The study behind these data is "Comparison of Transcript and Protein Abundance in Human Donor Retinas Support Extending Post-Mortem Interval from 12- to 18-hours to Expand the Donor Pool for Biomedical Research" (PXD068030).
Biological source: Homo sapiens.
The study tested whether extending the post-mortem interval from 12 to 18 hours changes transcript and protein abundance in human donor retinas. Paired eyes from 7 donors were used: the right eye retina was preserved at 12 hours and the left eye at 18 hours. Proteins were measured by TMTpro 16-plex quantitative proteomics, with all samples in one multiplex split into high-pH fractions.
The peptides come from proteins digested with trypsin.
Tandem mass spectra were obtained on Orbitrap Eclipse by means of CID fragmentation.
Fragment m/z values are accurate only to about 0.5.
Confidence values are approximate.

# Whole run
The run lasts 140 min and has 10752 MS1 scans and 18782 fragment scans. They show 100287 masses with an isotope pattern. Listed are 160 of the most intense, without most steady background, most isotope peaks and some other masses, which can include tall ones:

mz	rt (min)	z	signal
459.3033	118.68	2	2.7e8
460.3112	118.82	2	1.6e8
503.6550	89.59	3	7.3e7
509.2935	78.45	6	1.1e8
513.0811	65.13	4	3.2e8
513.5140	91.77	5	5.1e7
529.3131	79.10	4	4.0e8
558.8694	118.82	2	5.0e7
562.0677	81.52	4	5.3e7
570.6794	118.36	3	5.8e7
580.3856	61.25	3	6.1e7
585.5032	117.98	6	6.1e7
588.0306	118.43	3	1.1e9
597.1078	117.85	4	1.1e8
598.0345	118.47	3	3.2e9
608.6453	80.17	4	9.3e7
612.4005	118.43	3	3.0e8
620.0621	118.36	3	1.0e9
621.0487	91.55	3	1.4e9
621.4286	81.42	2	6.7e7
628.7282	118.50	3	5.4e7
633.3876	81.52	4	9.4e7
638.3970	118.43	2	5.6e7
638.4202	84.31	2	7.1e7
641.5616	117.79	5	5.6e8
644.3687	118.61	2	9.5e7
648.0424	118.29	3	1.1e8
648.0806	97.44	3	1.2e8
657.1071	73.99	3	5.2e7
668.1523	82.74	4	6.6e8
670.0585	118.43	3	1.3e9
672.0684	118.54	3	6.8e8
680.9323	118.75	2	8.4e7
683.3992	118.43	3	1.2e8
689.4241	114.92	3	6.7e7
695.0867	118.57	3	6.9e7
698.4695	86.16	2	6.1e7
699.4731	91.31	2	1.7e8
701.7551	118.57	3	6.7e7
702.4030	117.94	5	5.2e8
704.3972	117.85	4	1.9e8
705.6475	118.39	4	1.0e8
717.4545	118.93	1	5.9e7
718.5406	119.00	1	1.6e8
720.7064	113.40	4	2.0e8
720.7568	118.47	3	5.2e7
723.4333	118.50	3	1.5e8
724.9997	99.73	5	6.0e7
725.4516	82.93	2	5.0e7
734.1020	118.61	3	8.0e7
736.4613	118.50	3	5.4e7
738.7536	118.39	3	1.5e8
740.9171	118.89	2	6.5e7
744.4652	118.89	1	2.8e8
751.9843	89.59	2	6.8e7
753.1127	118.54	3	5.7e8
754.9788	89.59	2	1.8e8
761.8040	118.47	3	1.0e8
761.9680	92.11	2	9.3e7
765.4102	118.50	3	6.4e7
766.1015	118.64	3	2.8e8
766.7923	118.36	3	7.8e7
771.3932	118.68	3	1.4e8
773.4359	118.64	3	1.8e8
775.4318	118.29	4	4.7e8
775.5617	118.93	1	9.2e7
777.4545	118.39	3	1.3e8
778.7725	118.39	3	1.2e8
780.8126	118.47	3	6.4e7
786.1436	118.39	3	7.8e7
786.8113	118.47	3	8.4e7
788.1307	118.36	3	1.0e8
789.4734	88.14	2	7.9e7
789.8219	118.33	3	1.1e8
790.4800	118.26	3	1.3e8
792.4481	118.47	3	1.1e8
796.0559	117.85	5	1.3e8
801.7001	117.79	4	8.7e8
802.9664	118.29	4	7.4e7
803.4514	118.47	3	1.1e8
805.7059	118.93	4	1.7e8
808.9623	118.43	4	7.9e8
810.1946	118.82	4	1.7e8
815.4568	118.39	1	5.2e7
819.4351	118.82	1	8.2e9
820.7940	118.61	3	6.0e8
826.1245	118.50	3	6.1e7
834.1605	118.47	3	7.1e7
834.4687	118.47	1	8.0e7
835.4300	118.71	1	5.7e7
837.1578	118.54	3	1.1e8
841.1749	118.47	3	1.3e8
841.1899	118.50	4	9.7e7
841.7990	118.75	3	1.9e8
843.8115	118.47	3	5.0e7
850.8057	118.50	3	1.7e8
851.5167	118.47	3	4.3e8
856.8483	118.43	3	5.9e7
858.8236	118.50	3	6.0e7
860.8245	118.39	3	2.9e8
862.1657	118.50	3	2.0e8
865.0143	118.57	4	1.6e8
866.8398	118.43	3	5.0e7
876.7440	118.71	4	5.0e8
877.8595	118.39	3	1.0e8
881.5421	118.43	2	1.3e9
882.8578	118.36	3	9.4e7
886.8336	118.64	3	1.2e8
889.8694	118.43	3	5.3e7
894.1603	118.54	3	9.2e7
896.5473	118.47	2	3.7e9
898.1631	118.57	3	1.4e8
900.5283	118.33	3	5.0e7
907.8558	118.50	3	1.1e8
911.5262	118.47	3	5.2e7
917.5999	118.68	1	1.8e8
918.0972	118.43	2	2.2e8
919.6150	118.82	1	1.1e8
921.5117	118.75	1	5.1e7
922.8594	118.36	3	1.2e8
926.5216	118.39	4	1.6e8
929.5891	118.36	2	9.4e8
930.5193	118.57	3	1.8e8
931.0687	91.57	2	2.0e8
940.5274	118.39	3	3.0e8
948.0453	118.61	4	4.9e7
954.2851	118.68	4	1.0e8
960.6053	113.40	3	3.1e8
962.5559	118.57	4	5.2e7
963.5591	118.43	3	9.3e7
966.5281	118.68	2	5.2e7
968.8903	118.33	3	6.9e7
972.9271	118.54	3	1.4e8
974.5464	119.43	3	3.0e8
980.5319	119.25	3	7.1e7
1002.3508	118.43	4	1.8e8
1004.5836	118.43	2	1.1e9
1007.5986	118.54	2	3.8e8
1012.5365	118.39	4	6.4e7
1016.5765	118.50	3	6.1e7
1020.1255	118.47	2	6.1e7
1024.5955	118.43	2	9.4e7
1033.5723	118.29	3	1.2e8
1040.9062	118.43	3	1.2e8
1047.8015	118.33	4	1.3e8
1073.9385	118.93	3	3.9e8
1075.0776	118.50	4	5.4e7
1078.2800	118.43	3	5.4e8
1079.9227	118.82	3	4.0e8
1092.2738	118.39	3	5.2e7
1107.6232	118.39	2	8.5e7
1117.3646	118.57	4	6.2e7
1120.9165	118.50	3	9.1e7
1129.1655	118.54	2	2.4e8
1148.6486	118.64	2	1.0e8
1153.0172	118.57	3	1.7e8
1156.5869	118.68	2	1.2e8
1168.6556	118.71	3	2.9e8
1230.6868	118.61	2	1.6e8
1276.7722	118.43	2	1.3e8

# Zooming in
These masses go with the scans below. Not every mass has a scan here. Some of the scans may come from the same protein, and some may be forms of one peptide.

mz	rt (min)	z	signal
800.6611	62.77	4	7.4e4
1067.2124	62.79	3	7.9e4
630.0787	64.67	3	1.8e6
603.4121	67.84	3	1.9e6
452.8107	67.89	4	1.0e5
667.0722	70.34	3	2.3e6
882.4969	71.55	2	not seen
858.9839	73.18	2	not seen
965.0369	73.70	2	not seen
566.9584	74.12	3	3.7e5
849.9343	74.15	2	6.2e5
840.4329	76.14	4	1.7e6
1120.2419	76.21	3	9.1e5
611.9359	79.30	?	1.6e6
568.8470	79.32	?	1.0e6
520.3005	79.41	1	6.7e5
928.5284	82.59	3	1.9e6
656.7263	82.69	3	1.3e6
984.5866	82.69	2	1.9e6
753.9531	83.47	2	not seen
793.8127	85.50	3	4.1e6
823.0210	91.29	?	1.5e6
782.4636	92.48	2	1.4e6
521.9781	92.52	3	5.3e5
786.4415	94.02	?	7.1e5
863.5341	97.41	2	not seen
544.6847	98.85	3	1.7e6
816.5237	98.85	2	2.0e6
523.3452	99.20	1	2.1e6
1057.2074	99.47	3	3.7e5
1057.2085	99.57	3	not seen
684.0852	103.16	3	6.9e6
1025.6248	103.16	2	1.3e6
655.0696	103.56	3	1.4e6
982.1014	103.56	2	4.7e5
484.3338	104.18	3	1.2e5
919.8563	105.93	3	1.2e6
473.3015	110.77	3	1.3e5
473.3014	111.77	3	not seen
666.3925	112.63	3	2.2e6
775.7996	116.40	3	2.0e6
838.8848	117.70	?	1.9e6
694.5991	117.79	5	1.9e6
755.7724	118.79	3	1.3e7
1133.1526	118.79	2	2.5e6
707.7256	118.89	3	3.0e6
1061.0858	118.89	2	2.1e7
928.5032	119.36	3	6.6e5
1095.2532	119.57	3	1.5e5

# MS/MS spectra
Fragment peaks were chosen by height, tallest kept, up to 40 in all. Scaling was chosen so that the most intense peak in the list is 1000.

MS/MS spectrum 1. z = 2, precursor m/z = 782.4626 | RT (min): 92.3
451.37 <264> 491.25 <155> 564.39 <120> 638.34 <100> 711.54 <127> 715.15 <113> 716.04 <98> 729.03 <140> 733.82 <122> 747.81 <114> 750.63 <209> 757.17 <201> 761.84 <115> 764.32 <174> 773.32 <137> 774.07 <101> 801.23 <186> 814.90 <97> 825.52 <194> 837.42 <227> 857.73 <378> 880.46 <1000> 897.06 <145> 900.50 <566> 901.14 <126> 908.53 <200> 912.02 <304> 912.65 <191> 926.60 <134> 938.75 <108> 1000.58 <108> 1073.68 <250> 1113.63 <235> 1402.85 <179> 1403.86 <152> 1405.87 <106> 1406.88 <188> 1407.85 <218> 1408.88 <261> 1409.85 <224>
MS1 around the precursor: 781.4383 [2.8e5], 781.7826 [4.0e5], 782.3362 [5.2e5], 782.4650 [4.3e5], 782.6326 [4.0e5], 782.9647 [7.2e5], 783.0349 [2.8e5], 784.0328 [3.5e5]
Likeliest peptide: [TMTpro]-WFTNFLK[TMTpro]
Chance of being right: 0.99
From: Mitochondrial amidoxime reducing component 2 (MTARC2, Q969Z3)
Assignments: 451.37 is y1; 564.39 is y2; 711.54 is y3; 825.52 is y4; 926.60 is y5; 1073.68 is y6; 491.25 is b1; 638.34 is b2; 1000.58 is b5; 1113.63 is b6; 908.53 is y5-H2O; 773.32 is p-H2O 2+

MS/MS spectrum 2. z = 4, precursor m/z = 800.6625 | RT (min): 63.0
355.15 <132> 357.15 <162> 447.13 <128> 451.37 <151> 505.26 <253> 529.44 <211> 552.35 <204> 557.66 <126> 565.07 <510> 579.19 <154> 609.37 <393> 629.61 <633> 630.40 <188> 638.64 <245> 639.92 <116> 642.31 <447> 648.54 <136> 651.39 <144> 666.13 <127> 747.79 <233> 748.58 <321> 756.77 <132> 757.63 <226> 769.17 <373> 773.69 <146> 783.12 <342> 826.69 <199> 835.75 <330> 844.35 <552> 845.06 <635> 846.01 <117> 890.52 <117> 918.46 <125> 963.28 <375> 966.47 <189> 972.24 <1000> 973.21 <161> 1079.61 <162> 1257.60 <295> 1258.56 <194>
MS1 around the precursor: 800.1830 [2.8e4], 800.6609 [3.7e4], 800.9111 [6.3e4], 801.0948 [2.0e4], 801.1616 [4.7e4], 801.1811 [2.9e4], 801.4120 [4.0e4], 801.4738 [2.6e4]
Likeliest peptide: [TMTpro]-SISSSSFGAEPSAPGGGGSPGAC[Carbamidomethyl]PALGTK[TMTpro]
Chance of being right: 0.90
From: Reticulon-3 (RTN3, O95197)
Assignments: 451.37 is y1; 552.35 is y2; 609.37 is y3; 890.52 is y6; 638.64 is y10 2+; 844.35 is y16 2+; 972.24 is y19 2+; 505.26 is b2; 529.44 is b8 2+; 1257.60 is b10; 963.28 is b19 2+; 651.39 is a4; 1258.56 is b10 13C

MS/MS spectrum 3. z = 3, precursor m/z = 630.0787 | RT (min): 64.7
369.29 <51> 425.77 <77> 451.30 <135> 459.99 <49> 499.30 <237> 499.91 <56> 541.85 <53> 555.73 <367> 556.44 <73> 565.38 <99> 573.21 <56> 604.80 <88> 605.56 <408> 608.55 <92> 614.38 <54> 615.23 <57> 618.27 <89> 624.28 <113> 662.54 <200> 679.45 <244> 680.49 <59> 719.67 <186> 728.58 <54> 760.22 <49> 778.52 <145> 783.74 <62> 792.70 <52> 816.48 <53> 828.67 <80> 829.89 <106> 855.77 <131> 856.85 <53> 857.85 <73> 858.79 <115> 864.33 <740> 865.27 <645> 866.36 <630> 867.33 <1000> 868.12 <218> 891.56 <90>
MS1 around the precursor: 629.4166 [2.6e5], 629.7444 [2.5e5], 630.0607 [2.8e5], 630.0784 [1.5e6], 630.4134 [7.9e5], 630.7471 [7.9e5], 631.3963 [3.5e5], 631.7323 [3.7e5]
Likeliest peptide: [TMTpro]-K[TMTpro]LFLVNNK[TMTpro]
Chance of being right: 0.99
From: Protein phosphatase 1 regulatory subunit 7 (PPP1R7, Q15435)
Assignments: 451.30 is y1; 565.38 is y2; 679.45 is y3; 778.52 is y4; 891.56 is y5; 369.29 is b1 2+; 425.77 is b2 2+; 499.30 is b3 2+; 555.73 is b4 2+; 605.56 is b5 2+; 662.54 is b6 2+; 719.67 is b7 2+; 624.28 is p-H2O 3+; 680.49 is y3 13C

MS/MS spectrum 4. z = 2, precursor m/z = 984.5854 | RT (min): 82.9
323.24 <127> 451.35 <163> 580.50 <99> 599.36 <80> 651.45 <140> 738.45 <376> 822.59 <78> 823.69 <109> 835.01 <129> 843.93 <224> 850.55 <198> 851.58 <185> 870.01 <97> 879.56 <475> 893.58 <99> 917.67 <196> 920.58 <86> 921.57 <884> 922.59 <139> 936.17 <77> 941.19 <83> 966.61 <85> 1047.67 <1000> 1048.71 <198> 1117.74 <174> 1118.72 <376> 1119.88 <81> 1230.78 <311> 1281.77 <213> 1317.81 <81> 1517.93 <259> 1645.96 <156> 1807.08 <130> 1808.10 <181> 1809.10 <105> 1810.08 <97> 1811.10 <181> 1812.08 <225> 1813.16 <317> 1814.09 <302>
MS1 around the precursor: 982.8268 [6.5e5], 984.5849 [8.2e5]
Likeliest peptide: [TMTpro]-PLATYAPVISAEK[TMTpro]
Chance of being right: 0.99
From: Tubulin alpha-1B chain (TUBA1B, P68363) (or a close relative)
Assignments: 451.35 is y1; 580.50 is y2; 651.45 is y3; 738.45 is y4; 851.58 is y5; 1047.67 is y7; 1118.72 is y8; 1281.77 is y9; 850.55 is b5; 921.57 is b6; 1117.74 is b8; 1230.78 is b9; 1317.81 is b10; 1517.93 is b12; 822.59 is a5; 893.58 is a6; 922.59 is b6 13C; 1048.71 is y7 13C; 1119.88 is y8 13C

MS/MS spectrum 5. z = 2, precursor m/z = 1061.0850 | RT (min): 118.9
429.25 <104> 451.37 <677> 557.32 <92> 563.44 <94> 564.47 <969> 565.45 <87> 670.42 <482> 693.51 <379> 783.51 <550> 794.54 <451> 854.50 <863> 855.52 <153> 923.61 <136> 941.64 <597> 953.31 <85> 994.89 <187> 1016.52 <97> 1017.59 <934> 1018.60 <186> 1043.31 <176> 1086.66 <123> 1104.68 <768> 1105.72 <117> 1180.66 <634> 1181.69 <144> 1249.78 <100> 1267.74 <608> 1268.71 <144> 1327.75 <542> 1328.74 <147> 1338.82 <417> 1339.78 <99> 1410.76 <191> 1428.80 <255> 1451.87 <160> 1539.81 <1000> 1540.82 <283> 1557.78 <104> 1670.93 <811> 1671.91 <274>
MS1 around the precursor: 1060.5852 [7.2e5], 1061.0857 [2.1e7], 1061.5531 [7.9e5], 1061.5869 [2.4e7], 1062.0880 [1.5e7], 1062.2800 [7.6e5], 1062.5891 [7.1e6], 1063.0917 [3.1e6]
Likeliest peptide: [Acetyl]-MIAAQLLAYYFTELK[TMTpro]
Chance of being right: 0.99
From: Hexokinase-1 (HK1, P19367)
Assignments: 451.37 is y1; 564.47 is y2; 693.51 is y3; 794.54 is y4; 941.64 is y5; 1104.68 is y6; 1267.74 is y7; 1338.82 is y8; 1451.87 is y9; 429.25 is b4; 557.32 is b5; 670.42 is b6; 783.51 is b7; 854.50 is b8; 1017.59 is b9; 1180.66 is b10; 1327.75 is b11; 1428.80 is b12; 1557.78 is b13; 1670.93 is b14; 923.61 is y5-H2O; 1086.66 is y6-H2O; 1249.78 is y7-H2O; 1410.76 is b12-H2O; 1539.81 is b13-H2O; 565.45 is y2 13C; 855.52 is b8 13C; 1018.60 is b9 13C; 1105.72 is y6 13C; 1181.69 is b10 13C; 1268.71 is y7 13C; 1328.74 is b11 13C; 1339.78 is y8 13C; 1671.91 is b14 13C

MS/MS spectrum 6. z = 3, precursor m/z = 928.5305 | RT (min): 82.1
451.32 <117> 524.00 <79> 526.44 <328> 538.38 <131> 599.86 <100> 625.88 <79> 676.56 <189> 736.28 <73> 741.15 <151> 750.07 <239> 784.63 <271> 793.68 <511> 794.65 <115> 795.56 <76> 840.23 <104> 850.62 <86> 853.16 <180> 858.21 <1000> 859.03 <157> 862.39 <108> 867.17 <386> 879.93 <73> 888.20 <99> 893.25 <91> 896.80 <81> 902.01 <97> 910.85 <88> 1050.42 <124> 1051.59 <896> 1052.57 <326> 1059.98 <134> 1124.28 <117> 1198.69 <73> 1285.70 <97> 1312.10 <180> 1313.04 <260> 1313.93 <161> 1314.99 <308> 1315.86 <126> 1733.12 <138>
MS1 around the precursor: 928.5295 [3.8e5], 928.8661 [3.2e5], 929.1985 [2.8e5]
Likeliest peptide: [TMTpro]-K[TMTpro]LPVGFTFSFPC[Carbamidomethyl]QQSK[TMTpro]
Chance of being right: 0.99
From: Hexokinase-1 (HK1, P19367)
Assignments: 451.32 is y1; 538.38 is y2; 1051.59 is y6; 526.44 is y6 2+; 1198.69 is y7; 599.86 is y7 2+; 1285.70 is y8; 850.62 is b2; 524.00 is b4 2+; 625.88 is b6 2+; 676.56 is b7 2+; 750.07 is b8 2+; 793.68 is b9 2+; 1733.12 is b10; 867.17 is b10 2+; 1059.98 is b13 2+; 741.15 is b8-H2O 2+; 784.63 is b9-H2O 2+; 858.21 is b10-H2O 2+; 1052.57 is y6 13C

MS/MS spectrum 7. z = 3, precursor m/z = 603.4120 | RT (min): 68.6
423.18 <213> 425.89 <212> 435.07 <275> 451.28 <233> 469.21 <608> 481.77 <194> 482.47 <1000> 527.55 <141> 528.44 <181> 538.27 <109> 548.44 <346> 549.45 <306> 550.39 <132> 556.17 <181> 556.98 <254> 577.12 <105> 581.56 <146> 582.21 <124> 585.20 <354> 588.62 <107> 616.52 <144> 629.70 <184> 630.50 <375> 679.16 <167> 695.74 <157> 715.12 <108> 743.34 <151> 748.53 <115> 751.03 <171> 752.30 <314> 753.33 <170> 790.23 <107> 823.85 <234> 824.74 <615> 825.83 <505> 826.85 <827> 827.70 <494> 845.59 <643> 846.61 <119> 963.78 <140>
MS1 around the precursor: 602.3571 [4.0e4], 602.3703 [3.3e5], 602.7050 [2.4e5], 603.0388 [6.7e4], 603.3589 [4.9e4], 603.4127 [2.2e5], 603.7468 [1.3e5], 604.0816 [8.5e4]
Likeliest peptide: [TMTpro]-LK[TMTpro]LPPLSK[TMTpro]
Chance of being right: 0.98
From: Rhodopsin kinase GRK1 (GRK1, Q15835)
Assignments: 451.28 is y1; 538.27 is y2; 748.53 is y4; 845.59 is y5; 423.18 is y5 2+; 425.89 is b2 2+; 963.78 is b3; 482.47 is b3 2+; 846.61 is y5 13C

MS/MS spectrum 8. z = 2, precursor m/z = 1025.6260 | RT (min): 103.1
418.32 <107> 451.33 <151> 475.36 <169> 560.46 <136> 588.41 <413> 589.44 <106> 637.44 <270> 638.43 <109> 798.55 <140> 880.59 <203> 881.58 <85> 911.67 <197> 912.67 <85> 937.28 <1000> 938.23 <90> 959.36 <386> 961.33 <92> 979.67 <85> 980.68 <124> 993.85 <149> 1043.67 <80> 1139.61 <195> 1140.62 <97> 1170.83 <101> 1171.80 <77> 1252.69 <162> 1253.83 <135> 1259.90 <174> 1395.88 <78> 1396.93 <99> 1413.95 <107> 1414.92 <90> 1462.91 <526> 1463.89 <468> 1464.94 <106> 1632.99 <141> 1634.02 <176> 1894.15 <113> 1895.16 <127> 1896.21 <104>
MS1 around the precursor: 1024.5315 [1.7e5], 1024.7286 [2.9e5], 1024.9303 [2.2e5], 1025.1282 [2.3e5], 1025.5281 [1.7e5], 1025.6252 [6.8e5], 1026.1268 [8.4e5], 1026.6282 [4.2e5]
Likeliest peptide: [TMTpro]-IGLPILC[Carbamidomethyl]VGSVWK[TMTpro]
Chance of being right: 0.99
From: N-acetyl-D-glucosamine kinase (NAGK, Q9UJ70)
Assignments: 451.33 is y1; 637.44 is y2; 880.59 is y5; 979.67 is y6; 1139.61 is y7; 1252.69 is y8; 1462.91 is y10; 1632.99 is y12; 418.32 is b1; 475.36 is b2; 588.41 is b3; 798.55 is b5; 911.67 is b6; 1170.83 is b8; 1413.95 is b11; 1395.88 is b11-H2O; 560.46 is a3; 1043.67 is a7; 589.44 is b3 13C; 638.43 is y2 13C; 881.58 is y5 13C; 912.67 is b6 13C; 1140.62 is y7 13C; 1171.80 is b8 13C; 1253.83 is y8 13C; 1414.92 is b11 13C; 1463.89 is y10 13C; 1634.02 is y12 13C

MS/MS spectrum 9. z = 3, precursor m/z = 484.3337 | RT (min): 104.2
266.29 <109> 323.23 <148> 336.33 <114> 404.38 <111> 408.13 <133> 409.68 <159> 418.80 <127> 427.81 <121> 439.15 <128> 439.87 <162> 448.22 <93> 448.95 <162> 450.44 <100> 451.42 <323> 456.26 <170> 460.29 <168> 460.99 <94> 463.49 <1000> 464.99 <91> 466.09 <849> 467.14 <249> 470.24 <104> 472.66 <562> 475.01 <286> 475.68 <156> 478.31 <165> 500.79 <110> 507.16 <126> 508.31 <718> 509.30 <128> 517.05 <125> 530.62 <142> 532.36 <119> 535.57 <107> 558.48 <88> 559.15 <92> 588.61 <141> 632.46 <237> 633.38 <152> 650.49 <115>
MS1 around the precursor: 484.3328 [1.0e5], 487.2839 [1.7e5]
Likeliest peptide: [TMTpro]-LLLVTVGK[TMTpro]
Chance of being right: 0.98
From: Signal-regulatory protein gamma (SIRPG, Q9P1W8)
Assignments: 451.42 is y1; 508.31 is y2; 404.38 is y5 2+; 460.99 is y6 2+; 472.66 is b6 2+; 463.49 is b6-H2O 2+; 509.30 is y2 13C

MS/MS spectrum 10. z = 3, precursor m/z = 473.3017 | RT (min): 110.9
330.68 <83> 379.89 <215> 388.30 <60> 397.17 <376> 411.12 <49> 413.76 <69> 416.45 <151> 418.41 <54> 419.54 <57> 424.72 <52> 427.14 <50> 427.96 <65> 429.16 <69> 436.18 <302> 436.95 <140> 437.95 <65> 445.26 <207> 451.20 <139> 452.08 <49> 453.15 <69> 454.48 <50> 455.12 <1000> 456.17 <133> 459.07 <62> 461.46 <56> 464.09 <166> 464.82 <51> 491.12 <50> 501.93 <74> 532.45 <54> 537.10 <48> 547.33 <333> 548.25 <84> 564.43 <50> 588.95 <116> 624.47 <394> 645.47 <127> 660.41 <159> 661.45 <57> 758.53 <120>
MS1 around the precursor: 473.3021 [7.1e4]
Likeliest peptide: [TMTpro]-LLNILMQLR
Chance of being right: 0.99
From: SWI/SNF-related matrix-associated actin-dependent regulator of chromatin subfamily A member 5 (SMARCA5, O60264) (or a close relative)
Assignments: 547.33 is y4; 660.41 is y5; 330.68 is y5 2+; 418.41 is b1; 645.47 is b3; 758.53 is b4; 379.89 is b4 2+; 436.18 is b5 2+; 501.93 is b6 2+; 548.25 is y4 13C; 661.45 is y5 13C

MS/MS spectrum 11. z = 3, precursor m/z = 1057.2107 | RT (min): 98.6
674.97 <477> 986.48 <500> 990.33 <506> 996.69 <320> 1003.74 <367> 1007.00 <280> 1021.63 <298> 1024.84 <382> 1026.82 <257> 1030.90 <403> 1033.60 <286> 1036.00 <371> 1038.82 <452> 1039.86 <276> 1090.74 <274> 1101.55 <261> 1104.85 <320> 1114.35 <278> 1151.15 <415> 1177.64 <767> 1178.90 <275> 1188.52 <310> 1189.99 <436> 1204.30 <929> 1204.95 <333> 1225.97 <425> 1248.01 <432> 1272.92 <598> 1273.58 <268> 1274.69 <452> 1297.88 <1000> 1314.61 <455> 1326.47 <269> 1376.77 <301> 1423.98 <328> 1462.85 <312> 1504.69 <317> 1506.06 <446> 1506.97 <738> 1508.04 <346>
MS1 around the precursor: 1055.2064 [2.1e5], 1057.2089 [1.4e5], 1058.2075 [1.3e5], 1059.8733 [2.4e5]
Likeliest peptide: none found

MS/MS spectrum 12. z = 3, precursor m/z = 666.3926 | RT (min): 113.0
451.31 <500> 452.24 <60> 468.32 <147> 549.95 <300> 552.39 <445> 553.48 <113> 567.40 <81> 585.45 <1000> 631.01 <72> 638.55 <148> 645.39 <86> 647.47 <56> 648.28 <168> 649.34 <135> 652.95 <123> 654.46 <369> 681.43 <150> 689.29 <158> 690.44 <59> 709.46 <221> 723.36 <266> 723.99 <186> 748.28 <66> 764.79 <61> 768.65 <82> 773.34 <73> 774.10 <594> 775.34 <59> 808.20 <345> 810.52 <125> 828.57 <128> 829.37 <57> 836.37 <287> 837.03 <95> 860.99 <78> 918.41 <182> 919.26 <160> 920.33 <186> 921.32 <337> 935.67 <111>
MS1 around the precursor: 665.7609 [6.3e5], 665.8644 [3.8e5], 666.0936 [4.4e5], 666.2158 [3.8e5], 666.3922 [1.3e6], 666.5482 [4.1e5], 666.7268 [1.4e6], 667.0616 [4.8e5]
Likeliest peptide: [TMTpro]-FIVSLAYAFETK[TMTpro]
Chance of being right: 0.99
From: Rhodopsin kinase GRK1 (GRK1, Q15835)
Assignments: 451.31 is y1; 552.39 is y2; 681.43 is y3; 828.57 is y4; 567.40 is y7 2+; 773.34 is y11 2+; 935.67 is b6; 468.32 is b6 2+; 549.95 is b7 2+; 585.45 is b8 2+; 810.52 is y4-H2O; 723.36 is b10 2+ or a4; 553.48 is y2 13C

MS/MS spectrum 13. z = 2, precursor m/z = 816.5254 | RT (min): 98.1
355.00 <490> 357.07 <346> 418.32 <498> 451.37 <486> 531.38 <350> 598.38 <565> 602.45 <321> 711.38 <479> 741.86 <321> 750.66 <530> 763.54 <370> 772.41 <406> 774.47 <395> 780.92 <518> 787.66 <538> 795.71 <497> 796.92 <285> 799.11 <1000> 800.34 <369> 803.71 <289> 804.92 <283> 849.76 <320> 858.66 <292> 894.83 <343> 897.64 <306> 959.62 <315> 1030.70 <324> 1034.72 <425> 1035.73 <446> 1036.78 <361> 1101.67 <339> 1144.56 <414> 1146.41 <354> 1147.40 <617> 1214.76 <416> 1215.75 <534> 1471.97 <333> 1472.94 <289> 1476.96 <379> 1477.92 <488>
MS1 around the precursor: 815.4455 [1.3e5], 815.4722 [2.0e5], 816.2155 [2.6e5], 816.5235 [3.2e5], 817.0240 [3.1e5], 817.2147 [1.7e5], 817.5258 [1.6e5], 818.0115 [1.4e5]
Likeliest peptide: [TMTpro]-IIAATFLFK[TMTpro]
Chance of being right: 0.99
From: Isopentenyl-diphosphate Delta-isomerase 1 (IDI1, Q13907)
Assignments: 451.37 is y1; 598.38 is y2; 711.38 is y3; 858.66 is y4; 959.62 is y5; 1030.70 is y6; 1101.67 is y7; 1214.76 is y8; 418.32 is b1; 531.38 is b2; 602.45 is b3; 774.47 is b5; 1034.72 is b7

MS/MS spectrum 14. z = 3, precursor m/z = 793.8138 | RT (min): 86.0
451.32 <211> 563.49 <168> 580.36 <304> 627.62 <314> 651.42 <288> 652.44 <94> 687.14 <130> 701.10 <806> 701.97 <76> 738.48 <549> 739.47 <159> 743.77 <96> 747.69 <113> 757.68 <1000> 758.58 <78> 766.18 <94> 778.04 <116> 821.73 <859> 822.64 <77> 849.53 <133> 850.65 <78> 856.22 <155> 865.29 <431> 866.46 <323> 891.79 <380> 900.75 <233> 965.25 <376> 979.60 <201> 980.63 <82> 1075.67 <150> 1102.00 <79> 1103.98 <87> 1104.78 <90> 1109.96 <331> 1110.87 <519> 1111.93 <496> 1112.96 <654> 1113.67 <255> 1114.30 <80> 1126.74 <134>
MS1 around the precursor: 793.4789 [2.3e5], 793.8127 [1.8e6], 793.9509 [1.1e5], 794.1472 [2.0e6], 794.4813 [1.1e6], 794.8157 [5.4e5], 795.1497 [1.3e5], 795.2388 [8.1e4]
Likeliest peptide: [TMTpro]-K[TMTpro]LFQQFLQSAEK[TMTpro]
Chance of being right: 0.99
From: Rhodopsin kinase GRK1 (GRK1, Q15835)
Assignments: 451.32 is y1; 580.36 is y2; 651.42 is y3; 738.48 is y4; 866.46 is y5; 979.60 is y6; 1126.74 is y7; 850.65 is b2; 563.49 is b4 2+; 701.10 is b6 2+; 757.68 is b7 2+; 821.73 is b8 2+; 865.29 is b9 2+; 900.75 is b10 2+; 965.25 is b11 2+; 849.53 is y5-NH3; 856.22 is b9-H2O 2+; 891.79 is b10-H2O 2+; 627.62 is b5 2+ or y8 2+; 652.44 is y3 13C; 739.47 is y4 13C

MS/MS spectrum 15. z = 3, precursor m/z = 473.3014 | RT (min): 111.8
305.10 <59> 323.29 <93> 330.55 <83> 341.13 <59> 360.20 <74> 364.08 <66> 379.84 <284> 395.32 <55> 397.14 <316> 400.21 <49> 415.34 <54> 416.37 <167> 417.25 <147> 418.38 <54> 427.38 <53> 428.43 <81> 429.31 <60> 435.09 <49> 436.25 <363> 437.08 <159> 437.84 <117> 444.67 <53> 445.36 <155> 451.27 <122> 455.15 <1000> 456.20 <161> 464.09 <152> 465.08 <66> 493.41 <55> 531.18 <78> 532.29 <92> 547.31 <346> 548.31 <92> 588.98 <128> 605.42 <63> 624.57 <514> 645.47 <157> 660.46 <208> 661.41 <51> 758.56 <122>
Same precursor as scan 10. Recurring here: that scan's b3, b4, b4 2+, b5 2+, y4 and y5.
Likeliest peptide: [TMTpro]-LLNILMQLR
Chance of being right: 0.99
From: SWI/SNF-related matrix-associated actin-dependent regulator of chromatin subfamily A member 5 (SMARCA5, O60264) (or a close relative)
Assignments: 416.37 is y3; 547.31 is y4; 660.46 is y5; 645.47 is b3; 758.56 is b4; 379.84 is b4 2+; 436.25 is b5 2+; 427.38 is b5-H2O 2+; 548.31 is y4 13C; 661.41 is y5 13C

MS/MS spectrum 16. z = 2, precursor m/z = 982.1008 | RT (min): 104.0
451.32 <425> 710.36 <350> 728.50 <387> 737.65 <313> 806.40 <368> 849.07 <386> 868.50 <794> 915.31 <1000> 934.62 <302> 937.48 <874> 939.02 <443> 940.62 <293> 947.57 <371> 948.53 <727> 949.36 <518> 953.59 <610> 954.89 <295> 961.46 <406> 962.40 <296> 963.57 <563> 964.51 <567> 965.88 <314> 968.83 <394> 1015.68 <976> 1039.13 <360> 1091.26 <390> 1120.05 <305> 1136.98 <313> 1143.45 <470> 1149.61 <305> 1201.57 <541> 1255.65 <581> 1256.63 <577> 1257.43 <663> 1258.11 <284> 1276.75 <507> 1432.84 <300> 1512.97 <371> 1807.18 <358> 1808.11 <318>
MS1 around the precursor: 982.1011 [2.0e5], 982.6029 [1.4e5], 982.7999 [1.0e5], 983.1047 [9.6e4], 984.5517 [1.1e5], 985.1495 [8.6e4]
Likeliest peptide: [TMTpro]-FYLGYPALGLLK[TMTpro]
Chance of being right: 0.90
From: TM2 domain-containing protein 1 (TM2D1, Q9BX74)
Assignments: 451.32 is y1; 1015.68 is y7; 728.50 is b3; 948.53 is b5; 1512.97 is b11; 710.36 is b3-H2O; 949.36 is b5 13C

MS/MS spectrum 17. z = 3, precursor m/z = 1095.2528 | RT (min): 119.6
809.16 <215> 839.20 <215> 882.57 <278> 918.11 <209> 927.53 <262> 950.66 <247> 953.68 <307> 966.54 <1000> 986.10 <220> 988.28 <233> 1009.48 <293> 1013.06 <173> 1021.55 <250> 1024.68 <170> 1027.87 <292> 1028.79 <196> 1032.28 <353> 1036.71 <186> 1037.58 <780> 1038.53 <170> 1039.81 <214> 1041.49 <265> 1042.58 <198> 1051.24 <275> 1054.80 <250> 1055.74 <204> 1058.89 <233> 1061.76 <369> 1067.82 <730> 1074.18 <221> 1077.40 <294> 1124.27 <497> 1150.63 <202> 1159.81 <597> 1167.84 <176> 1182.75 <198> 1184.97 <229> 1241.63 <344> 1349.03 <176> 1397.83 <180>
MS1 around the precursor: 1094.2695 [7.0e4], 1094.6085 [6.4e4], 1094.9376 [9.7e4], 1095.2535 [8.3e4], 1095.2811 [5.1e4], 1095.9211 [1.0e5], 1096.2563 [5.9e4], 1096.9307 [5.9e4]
Likeliest peptide: [TMTpro]-TSLYLAASASAEFFADIALAPM[Oxidation]EAAK[TMTpro]
Chance of being right: 0.90
From: Solute carrier family 25 member 3 (SLC25A3, Q00325)
Assignments: 966.54 is y6; 1037.58 is y7; 1150.63 is y8; 953.68 is b6; 1024.68 is b7; 1182.75 is b9; 809.16 is b13 2+; 918.11 is b15 2+; 1032.28 is b17 2+; 1067.82 is b18 2+; 1124.27 is b19 2+; 1159.81 is b20 2+; 882.57 is b5 or b14 2+; 1038.53 is y7 13C

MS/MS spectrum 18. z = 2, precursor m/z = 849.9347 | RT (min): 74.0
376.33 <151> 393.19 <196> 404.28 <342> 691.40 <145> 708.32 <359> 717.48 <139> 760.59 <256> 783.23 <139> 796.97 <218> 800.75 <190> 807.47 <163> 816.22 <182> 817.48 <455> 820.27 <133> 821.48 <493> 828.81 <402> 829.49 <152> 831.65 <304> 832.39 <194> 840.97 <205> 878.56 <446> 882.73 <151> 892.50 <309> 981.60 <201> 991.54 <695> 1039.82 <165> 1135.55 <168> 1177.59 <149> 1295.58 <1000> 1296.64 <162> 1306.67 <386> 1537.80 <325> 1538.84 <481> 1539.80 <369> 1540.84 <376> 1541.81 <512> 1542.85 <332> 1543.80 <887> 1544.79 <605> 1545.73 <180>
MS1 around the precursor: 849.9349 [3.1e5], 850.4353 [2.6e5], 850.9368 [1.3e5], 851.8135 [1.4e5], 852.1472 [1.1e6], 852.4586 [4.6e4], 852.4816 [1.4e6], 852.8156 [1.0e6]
Likeliest peptide: [TMTpro]-VC[Carbamidomethyl]QEAVWEAFR
Chance of being right: 0.99
From: Interphotoreceptor matrix proteoglycan 2 (IMPG2, Q9BZV3)
Assignments: 393.19 is y3; 708.32 is y5; 807.47 is y6; 878.56 is y7; 1135.55 is y9; 1295.58 is y10; 404.28 is b1; 821.48 is b4; 892.50 is b5; 991.54 is b6; 1177.59 is b7; 1306.67 is b8; 691.40 is y5-NH3; 376.33 is a1; 840.97 is p-H2O 2+; 1296.64 is y10 13C

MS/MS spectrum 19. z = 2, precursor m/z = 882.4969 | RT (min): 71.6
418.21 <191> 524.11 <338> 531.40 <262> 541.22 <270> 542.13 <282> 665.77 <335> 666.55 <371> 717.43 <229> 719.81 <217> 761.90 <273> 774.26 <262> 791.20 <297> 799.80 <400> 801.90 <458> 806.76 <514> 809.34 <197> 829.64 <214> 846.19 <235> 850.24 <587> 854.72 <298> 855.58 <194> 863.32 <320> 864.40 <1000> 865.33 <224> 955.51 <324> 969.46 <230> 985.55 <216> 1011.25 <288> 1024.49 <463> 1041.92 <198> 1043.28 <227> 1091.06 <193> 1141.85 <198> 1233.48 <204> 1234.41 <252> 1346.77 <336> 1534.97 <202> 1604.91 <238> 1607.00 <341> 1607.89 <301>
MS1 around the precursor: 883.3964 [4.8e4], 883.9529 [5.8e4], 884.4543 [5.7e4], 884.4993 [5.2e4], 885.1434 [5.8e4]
Likeliest peptide: [TMTpro]-LIYDSWSSGK[TMTpro]
Chance of being right: 0.90
From: Ketimine reductase mu-crystallin (CRYM, Q14894)
Assignments: 955.51 is y6; 1233.48 is y8; 1346.77 is y9; 418.21 is b1; 531.40 is b2; 809.34 is b4; 666.55 is a3

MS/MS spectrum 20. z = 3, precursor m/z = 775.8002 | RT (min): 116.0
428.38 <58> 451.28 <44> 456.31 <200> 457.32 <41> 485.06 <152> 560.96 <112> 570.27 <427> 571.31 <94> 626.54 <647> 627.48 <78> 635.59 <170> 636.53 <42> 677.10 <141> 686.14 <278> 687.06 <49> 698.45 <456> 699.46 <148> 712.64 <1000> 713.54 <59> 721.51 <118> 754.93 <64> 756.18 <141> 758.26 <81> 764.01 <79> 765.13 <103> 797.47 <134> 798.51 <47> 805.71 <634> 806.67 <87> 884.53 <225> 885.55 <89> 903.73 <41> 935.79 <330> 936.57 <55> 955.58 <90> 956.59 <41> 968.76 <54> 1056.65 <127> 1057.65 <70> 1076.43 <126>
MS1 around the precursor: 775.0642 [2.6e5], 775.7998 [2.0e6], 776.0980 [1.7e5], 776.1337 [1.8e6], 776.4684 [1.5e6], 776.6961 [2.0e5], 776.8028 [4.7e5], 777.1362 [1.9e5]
Likeliest peptide: [TMTpro]-VLPQLISTITASVQNPALR
Chance of being right: 0.99
From: Stalled ribosome sensor GCN1 (GCN1, Q92616)
Assignments: 456.31 is y4; 570.27 is y5; 698.45 is y6; 797.47 is y7; 884.53 is y8; 955.58 is y9; 1056.65 is y10; 968.76 is b6; 485.06 is b6 2+; 635.59 is b9 2+; 686.14 is b10 2+; 721.51 is b11 2+; 765.13 is b12 2+; 935.79 is b15 2+; 1076.43 is b18 2+; 626.54 is b9-H2O 2+; 677.10 is b10-H2O 2+; 712.64 is b11-H2O 2+; 756.18 is b12-H2O 2+; 805.71 is b13-H2O 2+; 457.32 is y4 13C; 571.31 is y5 13C; 699.46 is y6 13C; 798.51 is y7 13C; 885.55 is y8 13C; 956.59 is y9 13C; 1057.65 is y10 13C

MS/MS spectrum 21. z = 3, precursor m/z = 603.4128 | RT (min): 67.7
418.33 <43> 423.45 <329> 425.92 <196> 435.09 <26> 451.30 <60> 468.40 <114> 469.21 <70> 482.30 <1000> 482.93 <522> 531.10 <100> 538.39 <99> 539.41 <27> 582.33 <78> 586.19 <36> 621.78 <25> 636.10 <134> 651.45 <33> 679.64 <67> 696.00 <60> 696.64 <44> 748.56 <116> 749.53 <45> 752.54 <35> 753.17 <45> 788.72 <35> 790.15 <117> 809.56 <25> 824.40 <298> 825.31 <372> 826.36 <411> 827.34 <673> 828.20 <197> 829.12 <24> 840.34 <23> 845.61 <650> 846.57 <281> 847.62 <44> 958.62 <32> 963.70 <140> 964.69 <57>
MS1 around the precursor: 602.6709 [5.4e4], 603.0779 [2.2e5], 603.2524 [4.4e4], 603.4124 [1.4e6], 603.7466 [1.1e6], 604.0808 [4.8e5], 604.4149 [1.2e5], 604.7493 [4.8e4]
Same precursor as scan 7. Recurring here: scan 7's b2 2+, b3, b3 2+, y1, y2, y4, y5 and y5 2+.
Likeliest peptide: [TMTpro]-LK[TMTpro]LPPLSK[TMTpro]
Chance of being right: 0.99
From: Rhodopsin kinase GRK1 (GRK1, Q15835)
Assignments: 451.30 is y1; 538.39 is y2; 651.45 is y3; 748.56 is y4; 845.61 is y5; 423.45 is y5 2+; 958.62 is y6; 696.00 is y7 2+; 418.33 is b1; 425.92 is b2 2+; 963.70 is b3; 482.30 is b3 2+; 531.10 is b4 2+; 636.10 is b6 2+; 679.64 is b7 2+; 539.41 is y2 13C; 749.53 is y4 13C; 846.57 is y5 13C; 964.69 is b3 13C

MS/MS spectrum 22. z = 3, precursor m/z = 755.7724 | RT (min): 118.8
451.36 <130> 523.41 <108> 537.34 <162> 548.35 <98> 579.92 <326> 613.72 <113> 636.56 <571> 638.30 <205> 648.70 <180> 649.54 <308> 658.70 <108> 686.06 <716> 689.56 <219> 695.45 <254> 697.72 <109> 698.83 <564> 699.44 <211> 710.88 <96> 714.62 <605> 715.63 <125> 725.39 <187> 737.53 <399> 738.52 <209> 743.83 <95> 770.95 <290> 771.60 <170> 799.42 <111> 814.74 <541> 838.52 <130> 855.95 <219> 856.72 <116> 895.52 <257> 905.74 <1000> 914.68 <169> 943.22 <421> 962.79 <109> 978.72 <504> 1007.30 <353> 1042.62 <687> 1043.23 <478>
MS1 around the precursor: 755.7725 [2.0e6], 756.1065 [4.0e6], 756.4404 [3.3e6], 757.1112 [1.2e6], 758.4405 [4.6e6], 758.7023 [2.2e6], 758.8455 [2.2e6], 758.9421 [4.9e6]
Likeliest peptide: [TMTpro]-IDNSVLVLIVGLSTVGAGAY
Chance of being right: 0.90
From: Apoptosis-inducing factor 1, mitochondrial (AIFM1, O95831)
Assignments: 537.34 is y6; 638.30 is y7; 725.39 is y8; 838.52 is y9; 895.52 is y10; 686.06 is b10 2+; 714.62 is b11 2+; 770.95 is b12 2+; 814.74 is b13 2+; 914.68 is b15 2+; 943.22 is b16 2+; 978.72 is b17 2+; 1007.30 is b18 2+; 1042.62 is b19 2+; 905.74 is b15-H2O 2+

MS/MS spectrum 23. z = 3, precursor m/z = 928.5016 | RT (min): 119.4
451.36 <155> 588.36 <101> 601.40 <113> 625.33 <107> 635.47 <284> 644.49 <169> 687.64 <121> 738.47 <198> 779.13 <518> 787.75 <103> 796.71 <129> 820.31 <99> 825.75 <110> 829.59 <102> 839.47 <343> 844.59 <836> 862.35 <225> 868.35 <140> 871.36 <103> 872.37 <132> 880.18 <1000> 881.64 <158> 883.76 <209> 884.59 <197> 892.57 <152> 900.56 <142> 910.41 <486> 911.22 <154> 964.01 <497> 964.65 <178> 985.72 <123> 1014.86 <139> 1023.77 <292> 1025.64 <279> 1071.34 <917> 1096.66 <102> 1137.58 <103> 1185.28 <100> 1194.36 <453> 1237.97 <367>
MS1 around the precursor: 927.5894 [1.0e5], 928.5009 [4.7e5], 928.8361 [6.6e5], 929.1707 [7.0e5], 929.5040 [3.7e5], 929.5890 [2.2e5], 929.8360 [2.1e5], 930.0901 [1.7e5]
Likeliest peptide: [TMTpro]-SPENVIETISSLLASVTLDLSQY
Chance of being right: 0.60
From: Stalled ribosome sensor GCN1 (GCN1, Q92616), if the peptide is right
Assignments: 625.33 is y5; 738.47 is y6; 839.47 is y7; 1025.64 is y9; 1096.66 is y10; 844.59 is b13 2+; 880.18 is b14 2+; 1023.77 is b17 2+; 1137.58 is b19 2+; 1194.36 is b20 2+; 1237.97 is b21 2+; 779.13 is b12-H2O 2+; 871.36 is b14-H2O 2+; 964.01 is b16-H2O 2+; 1014.86 is b17-H2O 2+; 1071.34 is b18-H2O 2+; 1185.28 is b20-H2O 2+

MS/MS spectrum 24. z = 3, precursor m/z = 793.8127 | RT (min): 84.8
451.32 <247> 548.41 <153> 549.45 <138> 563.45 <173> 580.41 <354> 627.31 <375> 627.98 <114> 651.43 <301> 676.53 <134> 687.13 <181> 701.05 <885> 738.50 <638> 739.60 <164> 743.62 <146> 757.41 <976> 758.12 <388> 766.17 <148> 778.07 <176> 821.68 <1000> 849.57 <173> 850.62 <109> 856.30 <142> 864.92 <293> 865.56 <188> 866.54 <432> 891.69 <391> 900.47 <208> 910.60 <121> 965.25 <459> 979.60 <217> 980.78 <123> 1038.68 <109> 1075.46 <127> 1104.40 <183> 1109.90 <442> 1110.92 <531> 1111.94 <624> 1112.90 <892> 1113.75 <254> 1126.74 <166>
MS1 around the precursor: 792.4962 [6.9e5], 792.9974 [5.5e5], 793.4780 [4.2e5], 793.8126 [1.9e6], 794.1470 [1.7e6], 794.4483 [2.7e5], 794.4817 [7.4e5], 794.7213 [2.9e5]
Same precursor as scan 14. Recurring here: scan 14's b11 2+, y1, y2, y3, y4, y5, y6 and y7.
Likeliest peptide: [TMTpro]-K[TMTpro]LFQQFLQSAEK[TMTpro]
Chance of being right: 0.99
From: Rhodopsin kinase GRK1 (GRK1, Q15835)
Assignments: 451.32 is y1; 580.41 is y2; 651.43 is y3; 738.50 is y4; 866.54 is y5; 979.60 is y6; 1126.74 is y7; 627.98 is y8 2+; 701.05 is b6 2+; 757.41 is b7 2+; 821.68 is b8 2+; 864.92 is b9 2+; 900.47 is b10 2+; 965.25 is b11 2+; 849.57 is y5-NH3; 891.69 is b10-H2O 2+; 563.45 is b4 2+ or y2-NH3; 739.60 is y4 13C; 980.78 is y6 13C

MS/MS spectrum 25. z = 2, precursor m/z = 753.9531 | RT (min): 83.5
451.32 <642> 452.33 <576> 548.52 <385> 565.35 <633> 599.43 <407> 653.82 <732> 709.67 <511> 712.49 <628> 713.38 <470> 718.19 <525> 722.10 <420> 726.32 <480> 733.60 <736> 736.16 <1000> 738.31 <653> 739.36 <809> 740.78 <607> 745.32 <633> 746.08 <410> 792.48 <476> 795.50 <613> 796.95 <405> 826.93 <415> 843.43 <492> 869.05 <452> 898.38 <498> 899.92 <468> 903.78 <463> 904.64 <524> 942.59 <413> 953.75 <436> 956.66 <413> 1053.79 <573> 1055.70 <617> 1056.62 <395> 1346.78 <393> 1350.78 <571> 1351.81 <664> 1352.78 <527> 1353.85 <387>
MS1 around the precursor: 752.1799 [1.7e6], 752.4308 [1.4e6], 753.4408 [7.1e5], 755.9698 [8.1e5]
Likeliest peptide: [TMTpro]-FFLMVNK[TMTpro]
Chance of being right: 0.99
From: AP-4 complex subunit sigma-1 (AP4S1, Q9Y587)
Assignments: 451.32 is y1; 565.35 is y2; 795.50 is y4; 1055.70 is y6; 599.43 is b2; 712.49 is b3; 843.43 is b4; 942.59 is b5; 745.32 is p-H2O 2+

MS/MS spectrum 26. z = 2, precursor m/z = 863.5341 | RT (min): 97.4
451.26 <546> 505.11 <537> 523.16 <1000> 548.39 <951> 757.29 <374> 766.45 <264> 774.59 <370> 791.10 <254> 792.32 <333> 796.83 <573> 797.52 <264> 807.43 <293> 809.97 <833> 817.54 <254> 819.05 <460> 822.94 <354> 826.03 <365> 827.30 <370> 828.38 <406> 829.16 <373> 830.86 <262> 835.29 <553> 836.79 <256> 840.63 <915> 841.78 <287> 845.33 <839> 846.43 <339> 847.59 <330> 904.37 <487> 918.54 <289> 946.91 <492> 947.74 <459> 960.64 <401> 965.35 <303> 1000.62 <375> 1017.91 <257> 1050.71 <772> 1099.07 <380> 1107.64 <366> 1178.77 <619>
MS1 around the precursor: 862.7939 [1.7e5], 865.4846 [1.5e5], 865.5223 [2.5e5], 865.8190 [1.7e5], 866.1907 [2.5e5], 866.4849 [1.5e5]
Likeliest peptide: [TMTpro]-MALLNIFAPK[TMTpro]
Chance of being right: 0.99
From: Probable E3 ubiquitin-protein ligase HECTD4 (HECTD4, Q9Y4D8)
Assignments: 451.26 is y1; 548.39 is y2; 766.45 is y4; 960.64 is b6; 1107.64 is b7; 1178.77 is b8

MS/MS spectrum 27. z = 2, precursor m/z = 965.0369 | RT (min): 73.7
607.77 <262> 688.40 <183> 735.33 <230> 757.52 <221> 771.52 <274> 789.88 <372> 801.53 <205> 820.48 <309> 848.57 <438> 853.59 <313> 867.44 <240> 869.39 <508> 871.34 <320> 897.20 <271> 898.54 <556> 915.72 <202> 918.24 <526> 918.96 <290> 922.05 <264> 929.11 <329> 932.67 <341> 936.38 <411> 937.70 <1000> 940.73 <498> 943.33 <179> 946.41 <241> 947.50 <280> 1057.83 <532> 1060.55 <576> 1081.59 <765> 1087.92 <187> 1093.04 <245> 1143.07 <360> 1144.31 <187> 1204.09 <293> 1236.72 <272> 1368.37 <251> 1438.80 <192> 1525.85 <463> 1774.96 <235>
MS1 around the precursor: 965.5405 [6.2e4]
Likeliest peptide: [TMTpro]-VSPFLPDASMEK[TMTpro]
Chance of being right: 0.90
From: Interphotoreceptor matrix proteoglycan 2 (IMPG2, Q9BZV3)
Assignments: 869.39 is y5; 1081.59 is y7; 1438.80 is y10; 1525.85 is y11; 735.33 is b4; 848.57 is b5; 1060.55 is b7

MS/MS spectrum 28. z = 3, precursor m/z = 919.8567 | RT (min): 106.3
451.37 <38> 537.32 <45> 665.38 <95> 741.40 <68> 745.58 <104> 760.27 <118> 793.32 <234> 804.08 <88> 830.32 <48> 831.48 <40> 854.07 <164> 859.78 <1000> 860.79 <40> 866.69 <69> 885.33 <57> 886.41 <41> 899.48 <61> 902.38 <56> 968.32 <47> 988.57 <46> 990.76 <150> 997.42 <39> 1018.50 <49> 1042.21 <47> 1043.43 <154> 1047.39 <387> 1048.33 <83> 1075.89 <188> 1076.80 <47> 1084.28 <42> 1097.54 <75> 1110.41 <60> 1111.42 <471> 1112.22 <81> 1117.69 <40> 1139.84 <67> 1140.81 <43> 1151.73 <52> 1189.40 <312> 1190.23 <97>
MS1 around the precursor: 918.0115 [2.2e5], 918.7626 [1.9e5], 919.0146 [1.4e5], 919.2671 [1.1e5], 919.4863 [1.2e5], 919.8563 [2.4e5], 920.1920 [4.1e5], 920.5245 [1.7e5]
Likeliest peptide: [TMTpro]-FLK[TMTpro]PPSSEVLC[Carbamidomethyl]ILGAGVQAY
Chance of being right: 0.90
From: Ketimine reductase mu-crystallin (CRYM, Q14894)
Assignments: 665.38 is y7; 854.07 is b10 2+; 990.76 is b12 2+; 1047.39 is b13 2+; 1075.89 is b14 2+; 1111.42 is b15 2+; 1139.84 is b16 2+; 1189.40 is b17 2+; 760.27 is y8-H2O

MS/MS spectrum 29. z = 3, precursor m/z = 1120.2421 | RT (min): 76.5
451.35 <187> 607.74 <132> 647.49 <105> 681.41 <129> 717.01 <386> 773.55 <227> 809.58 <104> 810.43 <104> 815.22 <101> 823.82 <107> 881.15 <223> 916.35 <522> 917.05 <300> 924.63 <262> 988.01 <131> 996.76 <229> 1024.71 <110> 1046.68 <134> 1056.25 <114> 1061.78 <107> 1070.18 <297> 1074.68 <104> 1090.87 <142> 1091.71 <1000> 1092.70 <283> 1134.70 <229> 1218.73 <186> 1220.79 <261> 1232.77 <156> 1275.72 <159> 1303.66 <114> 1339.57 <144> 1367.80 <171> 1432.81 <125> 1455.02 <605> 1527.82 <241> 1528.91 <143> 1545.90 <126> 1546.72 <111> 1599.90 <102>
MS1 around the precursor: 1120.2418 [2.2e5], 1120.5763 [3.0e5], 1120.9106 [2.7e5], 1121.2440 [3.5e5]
Likeliest peptide: [TMTpro]-AYHEQLSVAEITNAC[Carbamidomethyl]FEPANQMVK[TMTpro]
Chance of being right: 0.99
From: Tubulin alpha-1B chain (TUBA1B, P68363) (or a close relative)
Assignments: 451.35 is y1; 681.41 is y3; 809.58 is y4; 1091.71 is y7; 1220.79 is y8; 1367.80 is y9; 1527.82 is y10; 1046.68 is b6; 1232.77 is b8; 1303.66 is b9; 1432.81 is b10; 717.01 is b10 2+; 1545.90 is b11; 773.55 is b11 2+; 823.82 is b12 2+; 881.15 is b13 2+; 916.35 is b14 2+; 996.76 is b15 2+; 1070.18 is b16 2+; 1134.70 is b17 2+; 1218.73 is b19 2+; 1275.72 is b20 2+; 1339.57 is b21 2+; 1455.02 is b23 2+; 1074.68 is y7-NH3; 815.22 is b12-H2O 2+; 1092.70 is y7 13C; 1546.72 is b11 13C

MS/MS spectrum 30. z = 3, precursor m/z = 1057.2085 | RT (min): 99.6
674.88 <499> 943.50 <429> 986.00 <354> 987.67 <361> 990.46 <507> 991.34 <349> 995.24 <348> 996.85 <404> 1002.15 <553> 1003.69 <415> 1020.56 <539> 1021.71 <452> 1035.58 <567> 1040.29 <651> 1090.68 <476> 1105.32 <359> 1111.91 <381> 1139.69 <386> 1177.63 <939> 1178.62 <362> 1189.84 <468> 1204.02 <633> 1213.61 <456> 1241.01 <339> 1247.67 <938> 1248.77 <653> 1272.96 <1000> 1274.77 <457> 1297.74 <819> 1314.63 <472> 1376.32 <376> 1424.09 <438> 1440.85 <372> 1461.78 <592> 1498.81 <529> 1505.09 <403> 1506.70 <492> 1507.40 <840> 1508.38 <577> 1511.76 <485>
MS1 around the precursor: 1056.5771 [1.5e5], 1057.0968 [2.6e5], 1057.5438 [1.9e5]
Likeliest peptide: no confident match

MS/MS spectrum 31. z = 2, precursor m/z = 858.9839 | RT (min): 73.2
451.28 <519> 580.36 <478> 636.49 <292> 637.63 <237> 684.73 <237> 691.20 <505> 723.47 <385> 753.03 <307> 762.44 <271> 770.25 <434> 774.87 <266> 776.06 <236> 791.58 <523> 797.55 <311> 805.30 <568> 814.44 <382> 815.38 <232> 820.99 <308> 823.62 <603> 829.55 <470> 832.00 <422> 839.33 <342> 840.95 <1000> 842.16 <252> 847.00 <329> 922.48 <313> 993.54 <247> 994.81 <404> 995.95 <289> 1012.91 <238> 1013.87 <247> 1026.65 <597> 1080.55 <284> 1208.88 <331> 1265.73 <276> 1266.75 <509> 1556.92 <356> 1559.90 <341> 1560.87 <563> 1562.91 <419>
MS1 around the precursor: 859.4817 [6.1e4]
Likeliest peptide: [TMTpro]-MELLEC[Carbamidomethyl]VSK[TMTpro]
Chance of being right: 0.90
From: Retinoschisin (RS1, O15537)
Assignments: 451.28 is y1; 797.55 is y4; 791.58 is b4; 1080.55 is b6; 1266.75 is b8

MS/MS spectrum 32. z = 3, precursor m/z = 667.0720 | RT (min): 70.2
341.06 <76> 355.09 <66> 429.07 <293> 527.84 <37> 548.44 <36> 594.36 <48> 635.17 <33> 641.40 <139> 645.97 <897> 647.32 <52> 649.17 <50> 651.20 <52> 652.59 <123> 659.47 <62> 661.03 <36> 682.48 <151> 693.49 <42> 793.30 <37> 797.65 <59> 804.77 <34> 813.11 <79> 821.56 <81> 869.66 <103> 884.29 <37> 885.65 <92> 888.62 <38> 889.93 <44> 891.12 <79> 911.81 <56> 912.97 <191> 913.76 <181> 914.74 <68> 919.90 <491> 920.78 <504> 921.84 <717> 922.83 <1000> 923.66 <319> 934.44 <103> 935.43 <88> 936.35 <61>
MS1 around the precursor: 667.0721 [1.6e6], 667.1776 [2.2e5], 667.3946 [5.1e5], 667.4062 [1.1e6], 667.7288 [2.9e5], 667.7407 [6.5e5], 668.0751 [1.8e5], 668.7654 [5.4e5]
Likeliest peptide: [TMTpro]-TSTVQNLLRPPIISR
Chance of being right: 0.90
From: Retinoschisin (RS1, O15537)
Assignments: 682.48 is y6; 797.65 is y14 2+; 594.36 is b3; 693.49 is b4; 821.56 is b5; 659.47 is b9 2+; 813.11 is b12 2+; 869.66 is b13 2+; 912.97 is b14 2+

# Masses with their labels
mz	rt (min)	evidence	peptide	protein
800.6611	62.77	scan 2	[TMTpro]-SISSSSFGAEPSAPGGGGSPGAC[Carbamidomethyl]PALGTK[TMTpro]	RTN3
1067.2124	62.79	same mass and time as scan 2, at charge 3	[TMTpro]-SISSSSFGAEPSAPGGGGSPGAC[Carbamidomethyl]PALGTK[TMTpro]	RTN3
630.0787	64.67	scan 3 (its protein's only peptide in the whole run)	[TMTpro]-K[TMTpro]LFLVNNK[TMTpro]	PPP1R7 (rests on one peptide)
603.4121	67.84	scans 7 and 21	[TMTpro]-LK[TMTpro]LPPLSK[TMTpro]	GRK1
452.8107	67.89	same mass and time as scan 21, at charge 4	[TMTpro]-LK[TMTpro]LPPLSK[TMTpro]	GRK1
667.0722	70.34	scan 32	[TMTpro]-TSTVQNLLRPPIISR	RS1
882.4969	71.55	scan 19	[TMTpro]-LIYDSWSSGK[TMTpro]	CRYM
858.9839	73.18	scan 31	[TMTpro]-MELLEC[Carbamidomethyl]VSK[TMTpro]	RS1
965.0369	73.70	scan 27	[TMTpro]-VSPFLPDASMEK[TMTpro]	IMPG2
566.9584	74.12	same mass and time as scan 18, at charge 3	[TMTpro]-VC[Carbamidomethyl]QEAVWEAFR	IMPG2
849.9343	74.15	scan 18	[TMTpro]-VC[Carbamidomethyl]QEAVWEAFR	IMPG2
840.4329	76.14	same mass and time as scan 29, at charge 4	[TMTpro]-AYHEQLSVAEITNAC[Carbamidomethyl]FEPANQMVK[TMTpro]	TUBA1B (or a close relative)
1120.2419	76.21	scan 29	[TMTpro]-AYHEQLSVAEITNAC[Carbamidomethyl]FEPANQMVK[TMTpro]	TUBA1B (or a close relative)
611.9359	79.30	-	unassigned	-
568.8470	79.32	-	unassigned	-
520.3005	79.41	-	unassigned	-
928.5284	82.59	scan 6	[TMTpro]-K[TMTpro]LPVGFTFSFPC[Carbamidomethyl]QQSK[TMTpro]	HK1
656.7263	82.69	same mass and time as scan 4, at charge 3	[TMTpro]-PLATYAPVISAEK[TMTpro]	TUBA1B (or a close relative)
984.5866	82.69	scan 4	[TMTpro]-PLATYAPVISAEK[TMTpro]	TUBA1B (or a close relative)
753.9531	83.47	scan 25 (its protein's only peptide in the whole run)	[TMTpro]-FFLMVNK[TMTpro]	AP4S1 (rests on one peptide)
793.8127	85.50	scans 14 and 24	[TMTpro]-K[TMTpro]LFQQFLQSAEK[TMTpro]	GRK1
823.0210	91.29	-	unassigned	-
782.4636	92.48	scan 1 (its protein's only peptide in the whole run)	[TMTpro]-WFTNFLK[TMTpro]	MTARC2 (rests on one peptide)
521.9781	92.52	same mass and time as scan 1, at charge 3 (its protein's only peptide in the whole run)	[TMTpro]-WFTNFLK[TMTpro]	MTARC2 (rests on one peptide)
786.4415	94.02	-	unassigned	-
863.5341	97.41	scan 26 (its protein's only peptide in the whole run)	[TMTpro]-MALLNIFAPK[TMTpro]	HECTD4 (rests on one peptide)
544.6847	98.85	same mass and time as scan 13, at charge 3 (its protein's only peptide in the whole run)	[TMTpro]-IIAATFLFK[TMTpro]	IDI1 (rests on one peptide)
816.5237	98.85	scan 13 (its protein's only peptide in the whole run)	[TMTpro]-IIAATFLFK[TMTpro]	IDI1 (rests on one peptide)
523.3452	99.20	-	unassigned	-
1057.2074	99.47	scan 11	unassigned	-
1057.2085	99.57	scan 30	unassigned	-
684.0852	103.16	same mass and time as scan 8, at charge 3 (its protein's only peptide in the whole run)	[TMTpro]-IGLPILC[Carbamidomethyl]VGSVWK[TMTpro]	NAGK (rests on one peptide)
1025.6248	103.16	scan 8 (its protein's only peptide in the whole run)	[TMTpro]-IGLPILC[Carbamidomethyl]VGSVWK[TMTpro]	NAGK (rests on one peptide)
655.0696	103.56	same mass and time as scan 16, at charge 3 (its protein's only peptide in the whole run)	[TMTpro]-FYLGYPALGLLK[TMTpro]	TM2D1 (rests on one peptide)
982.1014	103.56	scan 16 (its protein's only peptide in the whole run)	[TMTpro]-FYLGYPALGLLK[TMTpro]	TM2D1 (rests on one peptide)
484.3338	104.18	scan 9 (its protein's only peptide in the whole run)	[TMTpro]-LLLVTVGK[TMTpro]	SIRPG (rests on one peptide)
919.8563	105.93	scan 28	[TMTpro]-FLK[TMTpro]PPSSEVLC[Carbamidomethyl]ILGAGVQAY	CRYM
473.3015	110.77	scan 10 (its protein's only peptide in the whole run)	[TMTpro]-LLNILMQLR	SMARCA5 (or a close relative) (rests on one peptide)
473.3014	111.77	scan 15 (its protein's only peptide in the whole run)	[TMTpro]-LLNILMQLR	SMARCA5 (or a close relative) (rests on one peptide)
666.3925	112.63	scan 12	[TMTpro]-FIVSLAYAFETK[TMTpro]	GRK1
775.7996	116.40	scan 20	[TMTpro]-VLPQLISTITASVQNPALR	GCN1
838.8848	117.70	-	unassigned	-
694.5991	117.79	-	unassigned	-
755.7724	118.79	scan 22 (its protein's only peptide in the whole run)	[TMTpro]-IDNSVLVLIVGLSTVGAGAY	AIFM1 (rests on one peptide)
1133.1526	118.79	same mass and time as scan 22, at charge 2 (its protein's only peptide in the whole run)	[TMTpro]-IDNSVLVLIVGLSTVGAGAY	AIFM1 (rests on one peptide)
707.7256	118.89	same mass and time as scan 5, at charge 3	[Acetyl]-MIAAQLLAYYFTELK[TMTpro]	HK1
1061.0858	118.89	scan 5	[Acetyl]-MIAAQLLAYYFTELK[TMTpro]	HK1
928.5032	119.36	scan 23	[TMTpro]-SPENVIETISSLLASVTLDLSQY (uncertain)	GCN1, if the peptide is right
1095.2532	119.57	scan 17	[TMTpro]-TSLYLAASASAEFFADIALAPM[Oxidation]EAAK[TMTpro]	SLC25A3

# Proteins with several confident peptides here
- Scans 4 and 29: 2 peptides of Tubulin alpha-1B chain (TUBA1B, P68363). These scans cover residues 268-304 of its 451 residues. Each could also come from a close relative.
- Scans 5 and 6: 2 peptides of Hexokinase-1 (HK1, P19367). These scans cover residues 1-15 and 147-162 of its 917 residues.
- Scans 7, 12, 14, 21 and 24: 3 peptides of Rhodopsin kinase GRK1 (GRK1, Q15835). These scans cover residues 39-46, 70-81 and 249-260 of its 563 residues.
- Scans 18 and 27: 2 peptides of Interphotoreceptor matrix proteoglycan 2 (IMPG2, Q9BZV3). These scans cover residues 112-122 and 582-593 of its 1241 residues.
- Scans 19 and 28: 2 peptides of Ketimine reductase mu-crystallin (CRYM, Q14894). These scans cover residues 130-149 and 305-314 of its 314 residues.
- Scans 31 and 32: 2 peptides of Retinoschisin (RS1, O15537). These scans cover residues 183-197 and 214-222 of its 224 residues.